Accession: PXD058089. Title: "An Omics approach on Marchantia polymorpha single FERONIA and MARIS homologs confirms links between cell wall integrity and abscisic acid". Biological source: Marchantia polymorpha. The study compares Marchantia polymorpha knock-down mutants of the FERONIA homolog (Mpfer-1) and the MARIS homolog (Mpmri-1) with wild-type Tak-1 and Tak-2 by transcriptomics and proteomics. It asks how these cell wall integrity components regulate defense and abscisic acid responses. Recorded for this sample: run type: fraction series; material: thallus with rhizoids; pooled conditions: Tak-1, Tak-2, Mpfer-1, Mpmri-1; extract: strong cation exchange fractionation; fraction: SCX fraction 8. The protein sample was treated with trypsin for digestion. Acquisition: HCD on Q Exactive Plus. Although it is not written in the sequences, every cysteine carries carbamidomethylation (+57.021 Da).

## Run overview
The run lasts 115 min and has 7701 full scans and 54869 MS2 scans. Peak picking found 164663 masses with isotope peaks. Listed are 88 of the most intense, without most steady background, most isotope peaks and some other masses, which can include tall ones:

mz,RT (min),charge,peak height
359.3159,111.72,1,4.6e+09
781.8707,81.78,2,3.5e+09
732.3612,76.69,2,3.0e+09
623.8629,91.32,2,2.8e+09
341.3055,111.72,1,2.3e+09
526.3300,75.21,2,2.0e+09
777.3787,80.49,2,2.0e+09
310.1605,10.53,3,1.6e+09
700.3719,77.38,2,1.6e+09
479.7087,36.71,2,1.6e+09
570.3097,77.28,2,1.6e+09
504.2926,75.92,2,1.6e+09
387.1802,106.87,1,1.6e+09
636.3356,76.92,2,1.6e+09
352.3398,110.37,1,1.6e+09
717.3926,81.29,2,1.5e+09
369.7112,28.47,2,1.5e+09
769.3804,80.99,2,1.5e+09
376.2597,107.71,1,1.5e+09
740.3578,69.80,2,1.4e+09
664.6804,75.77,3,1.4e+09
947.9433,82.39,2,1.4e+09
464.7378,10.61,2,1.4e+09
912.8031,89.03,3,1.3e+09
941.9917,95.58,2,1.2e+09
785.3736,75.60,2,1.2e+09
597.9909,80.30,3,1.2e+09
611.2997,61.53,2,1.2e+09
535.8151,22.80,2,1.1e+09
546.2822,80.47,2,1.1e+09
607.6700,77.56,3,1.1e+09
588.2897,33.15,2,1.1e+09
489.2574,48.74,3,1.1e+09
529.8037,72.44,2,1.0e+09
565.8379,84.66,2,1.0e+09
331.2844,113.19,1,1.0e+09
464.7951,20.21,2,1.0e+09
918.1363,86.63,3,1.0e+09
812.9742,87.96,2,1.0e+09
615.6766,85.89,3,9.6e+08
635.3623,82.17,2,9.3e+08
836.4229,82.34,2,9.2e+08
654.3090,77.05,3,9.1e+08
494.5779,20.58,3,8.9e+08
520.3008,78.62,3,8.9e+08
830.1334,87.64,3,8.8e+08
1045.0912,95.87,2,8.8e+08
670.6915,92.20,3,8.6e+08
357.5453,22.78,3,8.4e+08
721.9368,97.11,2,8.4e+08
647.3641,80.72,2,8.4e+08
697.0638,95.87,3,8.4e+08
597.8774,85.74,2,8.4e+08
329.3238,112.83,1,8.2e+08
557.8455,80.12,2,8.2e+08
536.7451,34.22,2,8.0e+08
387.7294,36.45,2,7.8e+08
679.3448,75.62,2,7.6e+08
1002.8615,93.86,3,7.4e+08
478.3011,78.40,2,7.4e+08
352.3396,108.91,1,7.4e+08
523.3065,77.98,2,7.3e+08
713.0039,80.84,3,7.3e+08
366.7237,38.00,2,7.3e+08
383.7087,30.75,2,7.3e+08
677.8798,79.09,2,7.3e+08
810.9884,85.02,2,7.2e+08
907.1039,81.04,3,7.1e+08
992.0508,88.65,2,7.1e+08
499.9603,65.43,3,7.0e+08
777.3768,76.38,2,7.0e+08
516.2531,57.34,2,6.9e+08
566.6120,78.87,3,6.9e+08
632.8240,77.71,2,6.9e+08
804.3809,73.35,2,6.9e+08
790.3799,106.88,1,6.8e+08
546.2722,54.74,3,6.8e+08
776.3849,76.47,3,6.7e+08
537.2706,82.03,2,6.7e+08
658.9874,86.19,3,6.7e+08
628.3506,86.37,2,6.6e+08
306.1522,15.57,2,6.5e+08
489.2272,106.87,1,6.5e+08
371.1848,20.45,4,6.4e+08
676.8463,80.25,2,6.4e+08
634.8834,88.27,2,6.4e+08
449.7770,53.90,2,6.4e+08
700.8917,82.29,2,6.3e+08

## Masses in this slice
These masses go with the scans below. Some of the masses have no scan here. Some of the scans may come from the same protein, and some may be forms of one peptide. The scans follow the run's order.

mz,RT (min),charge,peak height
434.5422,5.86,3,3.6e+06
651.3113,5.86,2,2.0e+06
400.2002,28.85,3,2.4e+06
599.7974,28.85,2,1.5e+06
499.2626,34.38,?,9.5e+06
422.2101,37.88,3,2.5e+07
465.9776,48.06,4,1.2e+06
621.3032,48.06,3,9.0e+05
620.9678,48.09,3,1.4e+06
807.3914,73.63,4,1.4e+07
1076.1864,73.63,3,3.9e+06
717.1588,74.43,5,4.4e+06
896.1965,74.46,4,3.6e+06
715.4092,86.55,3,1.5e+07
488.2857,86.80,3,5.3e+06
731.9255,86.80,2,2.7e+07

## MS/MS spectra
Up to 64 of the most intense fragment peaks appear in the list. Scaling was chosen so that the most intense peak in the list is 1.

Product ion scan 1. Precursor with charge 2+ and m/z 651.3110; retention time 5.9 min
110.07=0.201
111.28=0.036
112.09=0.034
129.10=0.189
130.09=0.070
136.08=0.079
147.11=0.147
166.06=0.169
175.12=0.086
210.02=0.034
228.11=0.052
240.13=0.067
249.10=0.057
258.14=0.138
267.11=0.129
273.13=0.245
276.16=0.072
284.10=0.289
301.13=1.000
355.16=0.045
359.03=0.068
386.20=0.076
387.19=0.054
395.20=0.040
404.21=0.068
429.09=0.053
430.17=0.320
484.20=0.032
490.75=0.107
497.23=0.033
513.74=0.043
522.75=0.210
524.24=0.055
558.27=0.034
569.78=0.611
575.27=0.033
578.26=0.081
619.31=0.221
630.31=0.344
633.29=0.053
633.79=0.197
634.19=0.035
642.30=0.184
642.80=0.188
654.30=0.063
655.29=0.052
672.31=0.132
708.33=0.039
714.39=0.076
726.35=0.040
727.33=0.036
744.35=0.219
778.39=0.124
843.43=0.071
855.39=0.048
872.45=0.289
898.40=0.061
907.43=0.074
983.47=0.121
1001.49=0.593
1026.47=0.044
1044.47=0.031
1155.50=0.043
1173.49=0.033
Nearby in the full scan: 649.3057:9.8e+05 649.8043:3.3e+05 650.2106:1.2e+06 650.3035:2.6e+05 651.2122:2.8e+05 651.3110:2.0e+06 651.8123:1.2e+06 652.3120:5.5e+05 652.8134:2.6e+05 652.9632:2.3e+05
What each peak is: 110.07 [Imm-H] | 129.10 [y1-H2O+] | 130.09 [y1-NH3+] | 136.08 [Imm-Y] | 147.11 [y1+] | 249.10 [internal HE-H2O] | 258.14 [y2-H2O+] | 267.11 [internal HE] | 273.13 [a2+] | 276.16 [y2+] | 301.13 [b2+] | 355.16 [internal PEQ] | 386.20 [y3-H2O+] | 387.19 [y3-NH3+] | 395.20 [internal HEK] | 404.21 [y3+] | 430.17 [b3+] | 484.20 [internal PEQE] | 513.74 [b8++] | 558.27 [b4+] | 569.78 [y9++] | 578.26 [b9++] | 630.31 [y5+] | 642.30 [prec-H2O++] | 642.80 [prec-NH3++] | 654.30 [b5-H2O+] | 672.31 [b5+] | 727.33 [y6-NH3+] | 744.35 [y6+] | 872.45 [y7+] | 898.40 [b7+] | 983.47 [y8-H2O+] | 1001.49 [y8+] | 1026.47 [b8+] | 1155.50 [b9+]
Peptide matches:
1. YHEKNPEQEK 99%
Protein: Eukaryotic translation initiation factor 3 subunit C (AXG93_1247s1120, A0A176WN22)

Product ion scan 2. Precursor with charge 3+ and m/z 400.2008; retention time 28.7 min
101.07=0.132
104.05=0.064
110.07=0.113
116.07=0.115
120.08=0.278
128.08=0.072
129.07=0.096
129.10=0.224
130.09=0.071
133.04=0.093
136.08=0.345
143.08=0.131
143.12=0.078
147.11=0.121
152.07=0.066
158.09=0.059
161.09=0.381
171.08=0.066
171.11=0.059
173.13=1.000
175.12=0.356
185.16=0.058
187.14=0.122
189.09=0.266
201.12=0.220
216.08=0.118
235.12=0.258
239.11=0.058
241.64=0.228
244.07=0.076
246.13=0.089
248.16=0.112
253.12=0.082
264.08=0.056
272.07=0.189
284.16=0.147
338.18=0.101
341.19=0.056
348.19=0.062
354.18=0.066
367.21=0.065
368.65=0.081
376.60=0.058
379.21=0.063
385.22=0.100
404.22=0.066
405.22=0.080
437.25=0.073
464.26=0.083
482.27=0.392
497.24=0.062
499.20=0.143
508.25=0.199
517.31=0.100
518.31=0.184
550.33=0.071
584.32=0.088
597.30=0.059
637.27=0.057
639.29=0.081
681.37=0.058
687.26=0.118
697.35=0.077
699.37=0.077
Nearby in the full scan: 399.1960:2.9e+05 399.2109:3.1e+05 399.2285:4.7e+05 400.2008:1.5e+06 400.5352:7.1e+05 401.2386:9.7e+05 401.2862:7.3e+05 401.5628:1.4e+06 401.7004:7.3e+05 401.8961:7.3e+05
What each peak is: 101.07 [Imm-Q] | 110.07 [Imm-H] | 116.07 [y2-NH3++] | 129.10 [y1-H2O+] | 130.09 [y1-NH3+] | 133.04 [Imm-C(cam)] | 147.11 [y1+] | 173.13 [a2+] | 201.12 [b2+] | 241.64 [y4++] | 248.16 [y2+] | 367.21 [y3-H2O+] | 385.22 [y3+] | 464.26 [y4-H2O+] | 482.27 [y4+] | 597.30 [y5+]
Peptide matches:
1. SLQCIDPHTK 99%
Protein: Eukaryotic translation initiation factor 3 subunit C (AXG93_1247s1120, A0A176WN22)

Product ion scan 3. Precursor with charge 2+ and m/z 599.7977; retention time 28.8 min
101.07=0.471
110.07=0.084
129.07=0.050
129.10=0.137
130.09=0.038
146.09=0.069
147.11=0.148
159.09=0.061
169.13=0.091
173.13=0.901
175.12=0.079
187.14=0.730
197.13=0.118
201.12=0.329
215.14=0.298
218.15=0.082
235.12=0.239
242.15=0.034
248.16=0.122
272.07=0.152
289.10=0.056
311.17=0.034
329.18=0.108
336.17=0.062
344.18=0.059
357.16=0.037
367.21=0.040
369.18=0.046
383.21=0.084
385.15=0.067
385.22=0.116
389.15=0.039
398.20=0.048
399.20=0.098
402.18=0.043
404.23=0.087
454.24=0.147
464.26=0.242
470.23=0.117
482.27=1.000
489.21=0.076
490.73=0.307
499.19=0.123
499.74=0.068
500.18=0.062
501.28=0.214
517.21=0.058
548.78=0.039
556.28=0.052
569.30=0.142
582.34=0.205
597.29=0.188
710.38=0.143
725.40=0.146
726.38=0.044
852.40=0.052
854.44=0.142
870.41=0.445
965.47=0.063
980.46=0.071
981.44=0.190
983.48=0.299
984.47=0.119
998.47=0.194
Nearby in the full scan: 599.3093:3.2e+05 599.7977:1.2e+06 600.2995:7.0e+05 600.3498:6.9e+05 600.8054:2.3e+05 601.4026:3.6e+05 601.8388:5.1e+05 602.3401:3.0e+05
The same neutral mass as scan 2, at another charge and at about the same time. Shared peaks include that scan's b2+, y1+, y2+, y3+, y4+ and y5+.
What each peak is: 101.07 [Imm-Q] | 110.07 [Imm-H] | 129.10 [y1-H2O+] | 130.09 [y1-NH3+] | 147.11 [y1+] | 173.13 [a2+] | 201.12 [b2+] | 235.12 [internal PH] | 242.15 [internal LQ] | 248.16 [y2+] | 289.10 [internal QC] | 311.17 [b3-H2O+] | 329.18 [b3+] | 336.17 [internal PHT] | 367.21 [y3-H2O+] | 385.22 [y3+] | 389.15 [internal CID] | 402.18 [internal LQC] | 464.26 [y4-H2O+] | 482.27 [y4+] | 489.21 [b4+] | 490.73 [y8-H2O++] | 499.74 [y8++] | 517.21 [internal QCID] | 556.28 [y9++] | 597.29 [y5+] | 710.38 [y6+] | 852.40 [y7-H2O+] | 870.41 [y7+] | 980.46 [y8-H2O+] | 981.44 [y8-NH3+] | 998.47 [y8+]
Peptide matches:
1. SLQCIDPHTK 99%
Protein: Eukaryotic translation initiation factor 3 subunit C (AXG93_1247s1120, A0A176WN22)

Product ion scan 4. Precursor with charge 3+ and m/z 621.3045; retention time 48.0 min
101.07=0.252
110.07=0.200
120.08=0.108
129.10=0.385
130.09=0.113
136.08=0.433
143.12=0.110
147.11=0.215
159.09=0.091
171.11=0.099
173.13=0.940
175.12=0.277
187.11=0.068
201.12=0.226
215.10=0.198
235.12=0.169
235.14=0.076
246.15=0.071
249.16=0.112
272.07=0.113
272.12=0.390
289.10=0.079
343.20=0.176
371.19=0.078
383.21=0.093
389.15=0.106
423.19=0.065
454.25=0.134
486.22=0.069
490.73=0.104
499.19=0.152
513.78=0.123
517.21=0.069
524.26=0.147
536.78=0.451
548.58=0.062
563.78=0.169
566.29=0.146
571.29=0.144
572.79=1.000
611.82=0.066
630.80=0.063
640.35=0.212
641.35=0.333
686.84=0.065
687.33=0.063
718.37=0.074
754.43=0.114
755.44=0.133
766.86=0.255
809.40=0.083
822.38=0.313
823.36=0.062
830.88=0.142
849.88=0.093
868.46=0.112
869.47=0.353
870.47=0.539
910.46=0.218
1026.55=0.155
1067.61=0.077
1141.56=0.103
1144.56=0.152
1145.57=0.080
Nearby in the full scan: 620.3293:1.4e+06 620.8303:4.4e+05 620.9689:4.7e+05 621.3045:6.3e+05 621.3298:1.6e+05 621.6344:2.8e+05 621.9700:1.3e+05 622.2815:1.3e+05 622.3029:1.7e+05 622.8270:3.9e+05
What each peak is: 101.07 [Imm-Q] | 110.07 [Imm-H] | 136.08 [Imm-Y] | 173.13 [a2+] | 175.12 [y1+] | 201.12 [b2+] | 235.12 [internal PH] | 289.10 [internal QC] | 389.15 [internal CID] | 517.21 [internal QCID] | 524.26 [y8++] | 563.78 [y9-H2O++] | 566.29 [y4+] | 572.79 [y9++] | 686.84 [y11++] | 766.86 [y12++] | 809.40 [y6+] | 822.38 [y13-NH3++] | 830.88 [y13++] | 910.46 [y7+] | 1144.56 [y9+]
Peptide matches:
1. SLQCIDPHTKDYVER at M+1 99%
Protein: Eukaryotic translation initiation factor 3 subunit C (AXG93_1247s1120, A0A176WN22)

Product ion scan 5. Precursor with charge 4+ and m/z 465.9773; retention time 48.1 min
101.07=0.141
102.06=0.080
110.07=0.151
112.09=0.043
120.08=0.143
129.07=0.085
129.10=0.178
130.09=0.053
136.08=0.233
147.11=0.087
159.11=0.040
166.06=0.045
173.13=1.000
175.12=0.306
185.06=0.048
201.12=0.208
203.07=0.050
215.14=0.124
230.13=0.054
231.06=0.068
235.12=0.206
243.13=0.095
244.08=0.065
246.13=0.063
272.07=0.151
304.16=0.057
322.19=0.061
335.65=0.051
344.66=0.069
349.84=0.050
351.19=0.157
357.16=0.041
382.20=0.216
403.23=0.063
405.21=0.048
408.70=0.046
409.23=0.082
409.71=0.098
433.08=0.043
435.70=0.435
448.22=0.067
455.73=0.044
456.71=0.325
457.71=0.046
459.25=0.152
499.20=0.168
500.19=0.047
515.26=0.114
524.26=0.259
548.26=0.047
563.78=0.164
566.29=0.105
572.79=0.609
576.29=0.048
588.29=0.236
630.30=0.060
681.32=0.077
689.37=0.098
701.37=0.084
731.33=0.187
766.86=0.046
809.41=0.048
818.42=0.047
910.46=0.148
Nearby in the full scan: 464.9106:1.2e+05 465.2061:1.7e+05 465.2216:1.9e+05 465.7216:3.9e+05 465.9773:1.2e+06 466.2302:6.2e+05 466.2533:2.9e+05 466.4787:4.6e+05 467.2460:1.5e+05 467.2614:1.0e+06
Against scan 3, the neutral mass is about 662.30 Da heavier. Recurring here: that scan's b2+. Moved by the same mass: that scan's y1+ to 809.41 (y6+ here), y2+ to 910.46 (y7+ here).
What each peak is: 101.07 [Imm-Q] | 102.06 [Imm-E] | 110.07 [Imm-H] | 112.09 [Imm-R-NH3] | 136.08 [Imm-Y] | 173.13 [a2+] | 175.12 [y1+] | 201.12 [b2+] | 235.12 [internal PH] | 304.16 [y2+] | 349.84 [y8+++] | 382.20 [y9+++] | 403.23 [y3+] | 405.21 [y6++] | 455.73 [y7++] | 515.26 [y8-H2O++] | 524.26 [y8++] | 563.78 [y9-H2O++] | 566.29 [y4+] | 572.79 [y9++] | 630.30 [y10++] | 681.32 [y5+] | 766.86 [y12++] | 809.41 [y6+] | 910.46 [y7+]
Peptide matches:
1. SLQCIDPHTKDYVER 99%
Protein: Eukaryotic translation initiation factor 3 subunit C (AXG93_1247s1120, A0A176WN22)

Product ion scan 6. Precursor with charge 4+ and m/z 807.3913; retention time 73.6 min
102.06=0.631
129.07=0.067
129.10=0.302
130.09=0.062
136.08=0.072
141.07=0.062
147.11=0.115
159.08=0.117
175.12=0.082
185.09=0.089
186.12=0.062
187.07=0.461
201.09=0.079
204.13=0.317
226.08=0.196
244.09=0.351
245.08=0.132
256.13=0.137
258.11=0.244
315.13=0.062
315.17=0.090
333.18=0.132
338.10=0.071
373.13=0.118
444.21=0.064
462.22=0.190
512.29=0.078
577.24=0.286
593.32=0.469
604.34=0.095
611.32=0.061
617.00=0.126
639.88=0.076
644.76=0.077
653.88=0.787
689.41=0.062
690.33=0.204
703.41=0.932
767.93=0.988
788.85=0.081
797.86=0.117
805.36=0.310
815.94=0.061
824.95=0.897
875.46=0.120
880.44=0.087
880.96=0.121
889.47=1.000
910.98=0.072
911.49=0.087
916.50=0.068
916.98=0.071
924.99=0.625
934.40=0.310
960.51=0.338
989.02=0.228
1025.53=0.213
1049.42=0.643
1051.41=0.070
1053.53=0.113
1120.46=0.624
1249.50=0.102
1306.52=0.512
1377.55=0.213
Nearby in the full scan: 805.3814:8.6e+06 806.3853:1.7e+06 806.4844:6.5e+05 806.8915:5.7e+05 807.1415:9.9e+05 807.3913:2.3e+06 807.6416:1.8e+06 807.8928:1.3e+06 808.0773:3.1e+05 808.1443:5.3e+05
What each peak is: 102.06 [Imm-E] | 129.07 [internal AG] | 129.10 [y1-H2O+] | 130.09 [y1-NH3+] | 147.11 [y1+] | 159.08 [internal GE-CO] | 186.12 [y2-H2O+] | 187.07 [internal GE] | 201.09 [internal AE] | 204.13 [y2+] | 226.08 [internal EN-H2O] | 244.09 [internal EN] | 245.08 [internal DE] | 258.11 [internal AGE] | 315.13 [internal NEA] | 315.17 [y3-H2O+] | 333.18 [y3+] | 373.13 [internal ENE] | 444.21 [y4-H2O+] | 462.22 [y4+] | 512.29 [b14+++] | 577.24 [y5+] | 593.32 [b16+++] | 604.34 [b11++] | 617.00 [b17+++] | 644.76 [y12-H2O++] | 653.88 [b12++] | 690.33 [y6+] | 703.41 [b13++] | 767.93 [b14++] | 805.36 [y7+] | 815.94 [b15-H2O++] | 824.95 [b15++] | 880.96 [b16-NH3++] | 889.47 [b16++] | 924.99 [b17++] | 934.40 [y8+] | 960.51 [b18++] | 989.02 [b19++] | 1049.42 [y9+] | 1053.53 [b20++] | 1120.46 [y10+] | 1249.50 [y11+] | 1306.52 [y12+] | 1377.55 [y13+]
Peptide matches:
1. KLAEIQARPEAVVENEAAGEADEDLDEEGK at M+1 99%
Protein: Eukaryotic translation initiation factor 3 subunit C (AXG93_1247s1120, A0A176WN22)

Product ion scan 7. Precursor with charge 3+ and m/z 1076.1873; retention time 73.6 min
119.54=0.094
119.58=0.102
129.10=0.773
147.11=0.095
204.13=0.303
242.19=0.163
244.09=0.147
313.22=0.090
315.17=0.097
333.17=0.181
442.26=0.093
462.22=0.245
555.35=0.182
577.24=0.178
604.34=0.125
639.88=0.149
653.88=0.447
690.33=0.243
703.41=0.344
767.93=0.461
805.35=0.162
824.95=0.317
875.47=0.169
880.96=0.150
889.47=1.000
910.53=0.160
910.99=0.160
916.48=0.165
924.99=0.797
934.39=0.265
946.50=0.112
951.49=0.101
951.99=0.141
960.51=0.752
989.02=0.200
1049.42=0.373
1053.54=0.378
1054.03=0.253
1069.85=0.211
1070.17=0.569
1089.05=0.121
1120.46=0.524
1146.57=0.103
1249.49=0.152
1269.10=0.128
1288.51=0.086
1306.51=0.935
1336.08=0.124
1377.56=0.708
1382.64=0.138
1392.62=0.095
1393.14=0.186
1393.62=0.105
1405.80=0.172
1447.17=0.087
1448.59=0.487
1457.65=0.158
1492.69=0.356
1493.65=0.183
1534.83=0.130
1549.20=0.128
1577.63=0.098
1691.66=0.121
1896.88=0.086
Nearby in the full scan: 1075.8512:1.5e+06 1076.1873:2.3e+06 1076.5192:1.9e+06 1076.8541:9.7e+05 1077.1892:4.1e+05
What each peak is: 129.10 [y1-H2O+] | 147.11 [y1+] | 204.13 [y2+] | 242.19 [b2+] | 244.09 [internal EN] | 313.22 [b3+] | 315.17 [y3-H2O+] | 333.17 [y3+] | 442.26 [b4+] | 462.22 [y4+] | 555.35 [b5+] | 577.24 [y5+] | 604.34 [b11++] | 653.88 [b12++] | 690.33 [y6+] | 703.41 [b13++] | 767.93 [b14++] | 805.35 [y7+] | 824.95 [b15++] | 880.96 [b16-NH3++] | 889.47 [b16++] | 910.53 [b8+] | 916.48 [b17-NH3++] | 924.99 [b17++] | 934.39 [y8+] | 951.49 [b18-H2O++] | 951.99 [b18-NH3++] | 960.51 [b18++] | 989.02 [b19++] | 1049.42 [y9+] | 1053.54 [b20++] | 1069.85 [prec-H2O+++] | 1070.17 [prec-NH3+++] | 1089.05 [b21++] | 1120.46 [y10+] | 1146.57 [b22++] | 1249.49 [y11+] | 1288.51 [y12-H2O+] | 1306.51 [y12+] | 1336.08 [y25++] | 1377.56 [y13+] | 1382.64 [b26++] | 1392.62 [y26++] | 1405.80 [b13+] | 1447.17 [b27++] | 1448.59 [y14+] | 1492.69 [y28++] | 1534.83 [b14+] | 1549.20 [y29++] | 1577.63 [y15+] | 1691.66 [y16+]
Peptide matches:
1. KLAEIQARPEAVVENEAAGEADEDLDEEGK at M+1 99%
Protein: Eukaryotic translation initiation factor 3 subunit C (AXG93_1247s1120, A0A176WN22)

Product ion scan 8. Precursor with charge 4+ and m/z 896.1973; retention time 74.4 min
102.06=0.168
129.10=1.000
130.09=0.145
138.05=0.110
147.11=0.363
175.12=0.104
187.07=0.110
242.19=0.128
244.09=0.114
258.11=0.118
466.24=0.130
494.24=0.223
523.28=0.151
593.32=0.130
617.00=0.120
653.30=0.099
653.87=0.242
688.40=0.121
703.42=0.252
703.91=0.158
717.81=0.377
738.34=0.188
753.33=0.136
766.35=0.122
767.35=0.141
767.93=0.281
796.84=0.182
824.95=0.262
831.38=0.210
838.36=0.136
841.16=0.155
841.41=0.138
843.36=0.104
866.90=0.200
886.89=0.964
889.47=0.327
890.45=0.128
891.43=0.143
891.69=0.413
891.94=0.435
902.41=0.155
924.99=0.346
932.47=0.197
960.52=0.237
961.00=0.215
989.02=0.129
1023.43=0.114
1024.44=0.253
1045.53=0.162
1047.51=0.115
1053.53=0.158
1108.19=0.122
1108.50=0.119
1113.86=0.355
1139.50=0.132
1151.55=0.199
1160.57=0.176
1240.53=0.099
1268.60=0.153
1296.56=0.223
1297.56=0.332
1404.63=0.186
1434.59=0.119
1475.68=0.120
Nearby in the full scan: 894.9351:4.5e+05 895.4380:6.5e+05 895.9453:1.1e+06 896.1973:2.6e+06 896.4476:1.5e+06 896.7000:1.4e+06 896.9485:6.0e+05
What each peak is: 102.06 [Imm-E] | 129.10 [y1-H2O+] | 130.09 [y1-NH3+] | 147.11 [y1+] | 187.07 [internal GE] | 242.19 [b2+] | 244.09 [internal EN] | 258.11 [internal AGE] | 523.28 [y9++] | 593.32 [b16+++] | 617.00 [b17+++] | 653.87 [b12++] | 688.40 [y6+] | 703.42 [b13++] | 738.34 [y13++] | 767.93 [b14++] | 824.95 [b15++] | 831.38 [y15++] | 866.90 [y16++] | 889.47 [b16++] | 891.43 [prec-H2O++++] | 891.69 [prec-NH3++++] | 891.94 [prec-NH3++++ iso1] | 902.41 [y17++] | 924.99 [b17++] | 932.47 [y8+] | 960.52 [b18++] | 989.02 [b19++] | 1045.53 [y9+] | 1053.53 [b20++] | 1113.86 [y31+++] | 1151.55 [y32+++] | 1160.57 [y10+] | 1268.60 [b24++] | 1404.63 [y12+] | 1475.68 [y13+]
Peptide matches:
1. KLAEIQARPEAVVENEAAGEADEDLDEEGKNIK at M+1 99%
Protein: Eukaryotic translation initiation factor 3 subunit C (AXG93_1247s1120, A0A176WN22)

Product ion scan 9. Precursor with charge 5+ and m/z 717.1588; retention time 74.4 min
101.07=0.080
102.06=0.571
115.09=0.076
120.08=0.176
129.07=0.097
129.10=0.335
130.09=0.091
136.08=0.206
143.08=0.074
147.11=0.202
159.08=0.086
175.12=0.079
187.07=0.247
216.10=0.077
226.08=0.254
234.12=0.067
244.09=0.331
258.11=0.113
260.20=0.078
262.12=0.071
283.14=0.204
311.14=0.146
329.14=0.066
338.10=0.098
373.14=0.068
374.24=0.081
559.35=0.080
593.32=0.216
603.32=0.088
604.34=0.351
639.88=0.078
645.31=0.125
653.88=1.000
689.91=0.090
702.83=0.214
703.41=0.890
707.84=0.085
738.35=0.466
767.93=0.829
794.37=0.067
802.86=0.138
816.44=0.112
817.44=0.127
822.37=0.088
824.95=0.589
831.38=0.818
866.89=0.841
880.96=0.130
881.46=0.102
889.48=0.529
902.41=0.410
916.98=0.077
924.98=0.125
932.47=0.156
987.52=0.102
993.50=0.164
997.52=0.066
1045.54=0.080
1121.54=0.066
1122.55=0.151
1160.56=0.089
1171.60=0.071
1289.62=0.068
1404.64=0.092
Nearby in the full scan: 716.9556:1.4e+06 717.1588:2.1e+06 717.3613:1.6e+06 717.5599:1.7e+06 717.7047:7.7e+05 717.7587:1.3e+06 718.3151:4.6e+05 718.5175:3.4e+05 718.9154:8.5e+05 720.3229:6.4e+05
What each peak is: 101.07 [Imm-Q] | 102.06 [Imm-E] | 115.09 [internal AA-CO] | 129.07 [internal AG] | 129.10 [y1-H2O+] | 130.09 [y1-NH3+] | 143.08 [internal AA] | 147.11 [y1+] | 159.08 [internal GE-CO] | 187.07 [internal GE] | 216.10 [internal EN-CO] | 226.08 [internal EN-H2O] | 244.09 [internal EN] | 258.11 [internal AGE] | 260.20 [y2+] | 329.14 [internal EAAG] | 373.14 [internal ENE] | 374.24 [y3+] | 559.35 [y5+] | 593.32 [b16+++] | 604.34 [b11++] | 645.31 [y11++] | 653.88 [b12++] | 702.83 [y12++] | 703.41 [b13++] | 738.35 [y13++] | 767.93 [b14++] | 802.86 [y14++] | 816.44 [b15-NH3++] | 817.44 [y7+] | 822.37 [y15-H2O++] | 824.95 [b15++] | 831.38 [y15++] | 866.89 [y16++] | 880.96 [b16-NH3++] | 889.48 [b16++] | 902.41 [y17++] | 924.98 [b17++] | 932.47 [y8+] | 1045.54 [y9+] | 1160.56 [y10+] | 1289.62 [y11+] | 1404.64 [y12+]
Peptide matches:
1. KLAEIQARPEAVVENEAAGEADEDLDEEGKNIK at M+1 99%
Protein: Eukaryotic translation initiation factor 3 subunit C (AXG93_1247s1120, A0A176WN22)

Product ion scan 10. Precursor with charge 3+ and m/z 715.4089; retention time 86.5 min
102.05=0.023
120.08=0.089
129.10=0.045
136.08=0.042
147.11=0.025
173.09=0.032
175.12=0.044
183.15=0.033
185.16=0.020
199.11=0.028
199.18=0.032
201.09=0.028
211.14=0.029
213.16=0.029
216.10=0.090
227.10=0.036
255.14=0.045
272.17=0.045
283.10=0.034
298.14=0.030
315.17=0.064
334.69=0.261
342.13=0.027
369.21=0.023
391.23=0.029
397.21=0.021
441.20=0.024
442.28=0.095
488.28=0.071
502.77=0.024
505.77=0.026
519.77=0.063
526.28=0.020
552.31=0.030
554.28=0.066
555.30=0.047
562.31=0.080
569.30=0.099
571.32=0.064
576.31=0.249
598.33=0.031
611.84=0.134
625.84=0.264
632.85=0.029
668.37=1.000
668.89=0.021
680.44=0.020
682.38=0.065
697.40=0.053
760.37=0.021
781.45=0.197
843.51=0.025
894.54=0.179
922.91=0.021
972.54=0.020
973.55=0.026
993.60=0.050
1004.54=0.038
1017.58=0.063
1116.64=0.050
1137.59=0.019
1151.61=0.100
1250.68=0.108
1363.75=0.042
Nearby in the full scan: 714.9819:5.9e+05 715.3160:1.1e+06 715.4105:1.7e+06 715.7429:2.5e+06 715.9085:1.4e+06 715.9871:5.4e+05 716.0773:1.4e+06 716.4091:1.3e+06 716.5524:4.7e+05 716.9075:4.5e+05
What each peak is: 102.05 [Imm-E] | 120.08 [Imm-F] | 173.09 [internal EA-CO] | 175.12 [y1+] | 183.15 [a2+] | 185.16 [internal VI-CO] | 199.11 [internal PE-CO] | 201.09 [internal EA] | 211.14 [b2+] | 213.16 [internal VI] | 227.10 [internal PE] | 255.14 [y2-NH3+] | 272.17 [y2+] | 298.14 [internal PEA] | 334.69 [y6++] | 342.13 [internal PED] | 391.23 [y7++] | 397.21 [internal PEAV] | 441.20 [internal PEDV] | 442.28 [y4+] | 502.77 [b10++] | 526.28 [a5+] | 554.28 [b5+] | 571.32 [y5+] | 576.31 [b11++] | 625.84 [b12++] | 668.37 [y6+] | 682.38 [b6+] | 781.45 [y7+] | 894.54 [y8+] | 993.60 [y9+] | 1004.54 [b10+] | 1151.61 [b11+] | 1250.68 [b12+] | 1363.75 [b13+]
Peptide matches:
1. LPEDVKGPPAFVIIPEAVPR 99%
Protein: Eukaryotic translation initiation factor 3 subunit C (AXG93_1247s1120, A0A176WN22)

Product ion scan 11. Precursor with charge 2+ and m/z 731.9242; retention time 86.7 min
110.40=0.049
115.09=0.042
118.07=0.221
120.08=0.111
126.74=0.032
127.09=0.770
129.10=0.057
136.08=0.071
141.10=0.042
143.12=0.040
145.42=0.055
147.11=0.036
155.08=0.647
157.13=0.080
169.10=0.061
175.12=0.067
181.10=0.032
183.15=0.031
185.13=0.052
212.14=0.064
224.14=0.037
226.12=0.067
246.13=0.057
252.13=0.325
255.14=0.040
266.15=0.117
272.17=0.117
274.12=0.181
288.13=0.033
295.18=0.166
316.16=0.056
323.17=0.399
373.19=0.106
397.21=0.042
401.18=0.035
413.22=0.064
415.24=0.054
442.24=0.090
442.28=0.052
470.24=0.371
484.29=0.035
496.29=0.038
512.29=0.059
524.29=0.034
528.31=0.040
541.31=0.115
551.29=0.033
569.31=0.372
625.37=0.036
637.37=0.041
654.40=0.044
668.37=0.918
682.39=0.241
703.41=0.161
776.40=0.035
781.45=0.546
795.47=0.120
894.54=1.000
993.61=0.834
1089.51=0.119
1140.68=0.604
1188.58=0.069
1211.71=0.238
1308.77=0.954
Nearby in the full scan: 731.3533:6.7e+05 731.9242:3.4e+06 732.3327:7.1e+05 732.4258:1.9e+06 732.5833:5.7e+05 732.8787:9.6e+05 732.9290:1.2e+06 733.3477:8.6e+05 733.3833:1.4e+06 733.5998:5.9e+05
Compared with scan 10, the neutral mass is about 681.37 Da lighter. Shared peaks include that scan's y1+, y2+, y4+, y6+, y7+, y8+ and y9+. Shifted by that mass: scan 10's b10+ to 323.17 (b4+ here), b11+ to 470.24 (b5+ here), b12+ to 569.31 (b6+ here), b13+ to 682.39 (b7+ here).
What each peak is: 120.08 [Imm-F] | 127.09 [a2+] | 141.10 [internal PA-CO] | 155.08 [b2+] | 169.10 [internal PA] | 175.12 [y1+] | 224.14 [a3+] | 252.13 [b3+] | 255.14 [y2-NH3+] | 266.15 [internal PPA] | 272.17 [y2+] | 295.18 [a4+] | 316.16 [internal PAF] | 323.17 [b4+] | 397.21 [internal PEAV] | 413.22 [internal PPAF] | 415.24 [internal PAFV] | 442.24 [a5+] | 442.28 [y4+] | 470.24 [b5+] | 512.29 [internal PPAFV] | 528.31 [internal PAFVI] | 541.31 [a6+] | 551.29 [b6-H2O+] | 569.31 [b6+] | 625.37 [internal PPAFVI] | 654.40 [a7+] | 668.37 [y6+] | 682.39 [b7+] | 703.41 [y13++] | 781.45 [y7+] | 795.47 [b8+] | 894.54 [y8+] | 993.61 [y9+] | 1140.68 [y10+] | 1211.71 [y11+] | 1308.77 [y12+]
Peptide matches:
1. GPPAFVIIPEAVPR 99%
Protein: Eukaryotic translation initiation factor 3 subunit C (AXG93_1247s1120, A0A176WN22)

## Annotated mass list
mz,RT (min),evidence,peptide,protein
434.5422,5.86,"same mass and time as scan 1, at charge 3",YHEKNPEQEK,Eukaryotic translation initiation factor 3 subunit C (A0A176WN22)
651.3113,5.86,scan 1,YHEKNPEQEK,Eukaryotic translation initiation factor 3 subunit C (A0A176WN22)
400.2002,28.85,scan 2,SLQCIDPHTK,Eukaryotic translation initiation factor 3 subunit C (A0A176WN22)
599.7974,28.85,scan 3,SLQCIDPHTK,Eukaryotic translation initiation factor 3 subunit C (A0A176WN22)
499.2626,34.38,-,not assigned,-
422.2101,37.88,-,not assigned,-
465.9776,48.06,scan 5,SLQCIDPHTKDYVER,Eukaryotic translation initiation factor 3 subunit C (A0A176WN22)
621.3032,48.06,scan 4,SLQCIDPHTKDYVER at M+1,Eukaryotic translation initiation factor 3 subunit C (A0A176WN22)
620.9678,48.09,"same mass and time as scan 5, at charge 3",SLQCIDPHTKDYVER,Eukaryotic translation initiation factor 3 subunit C (A0A176WN22)
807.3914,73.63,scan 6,KLAEIQARPEAVVENEAAGEADEDLDEEGK at M+1,Eukaryotic translation initiation factor 3 subunit C (A0A176WN22)
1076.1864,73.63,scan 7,KLAEIQARPEAVVENEAAGEADEDLDEEGK at M+1,Eukaryotic translation initiation factor 3 subunit C (A0A176WN22)
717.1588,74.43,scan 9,KLAEIQARPEAVVENEAAGEADEDLDEEGKNIK at M+1,Eukaryotic translation initiation factor 3 subunit C (A0A176WN22)
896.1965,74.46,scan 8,KLAEIQARPEAVVENEAAGEADEDLDEEGKNIK at M+1,Eukaryotic translation initiation factor 3 subunit C (A0A176WN22)
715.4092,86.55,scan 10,LPEDVKGPPAFVIIPEAVPR,Eukaryotic translation initiation factor 3 subunit C (A0A176WN22)
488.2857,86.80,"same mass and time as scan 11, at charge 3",GPPAFVIIPEAVPR,Eukaryotic translation initiation factor 3 subunit C (A0A176WN22)
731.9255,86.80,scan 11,GPPAFVIIPEAVPR,Eukaryotic translation initiation factor 3 subunit C (A0A176WN22)

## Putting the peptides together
- Scans 1, 2, 3, 4, 5, 6, 7, 8, 9, 10 and 11: 7 peptides of Eukaryotic translation initiation factor 3 subunit C (AXG93_1247s1120, A0A176WN22). These scans cover residues 382-396, 447-499 and 617-626 of its 981 residues.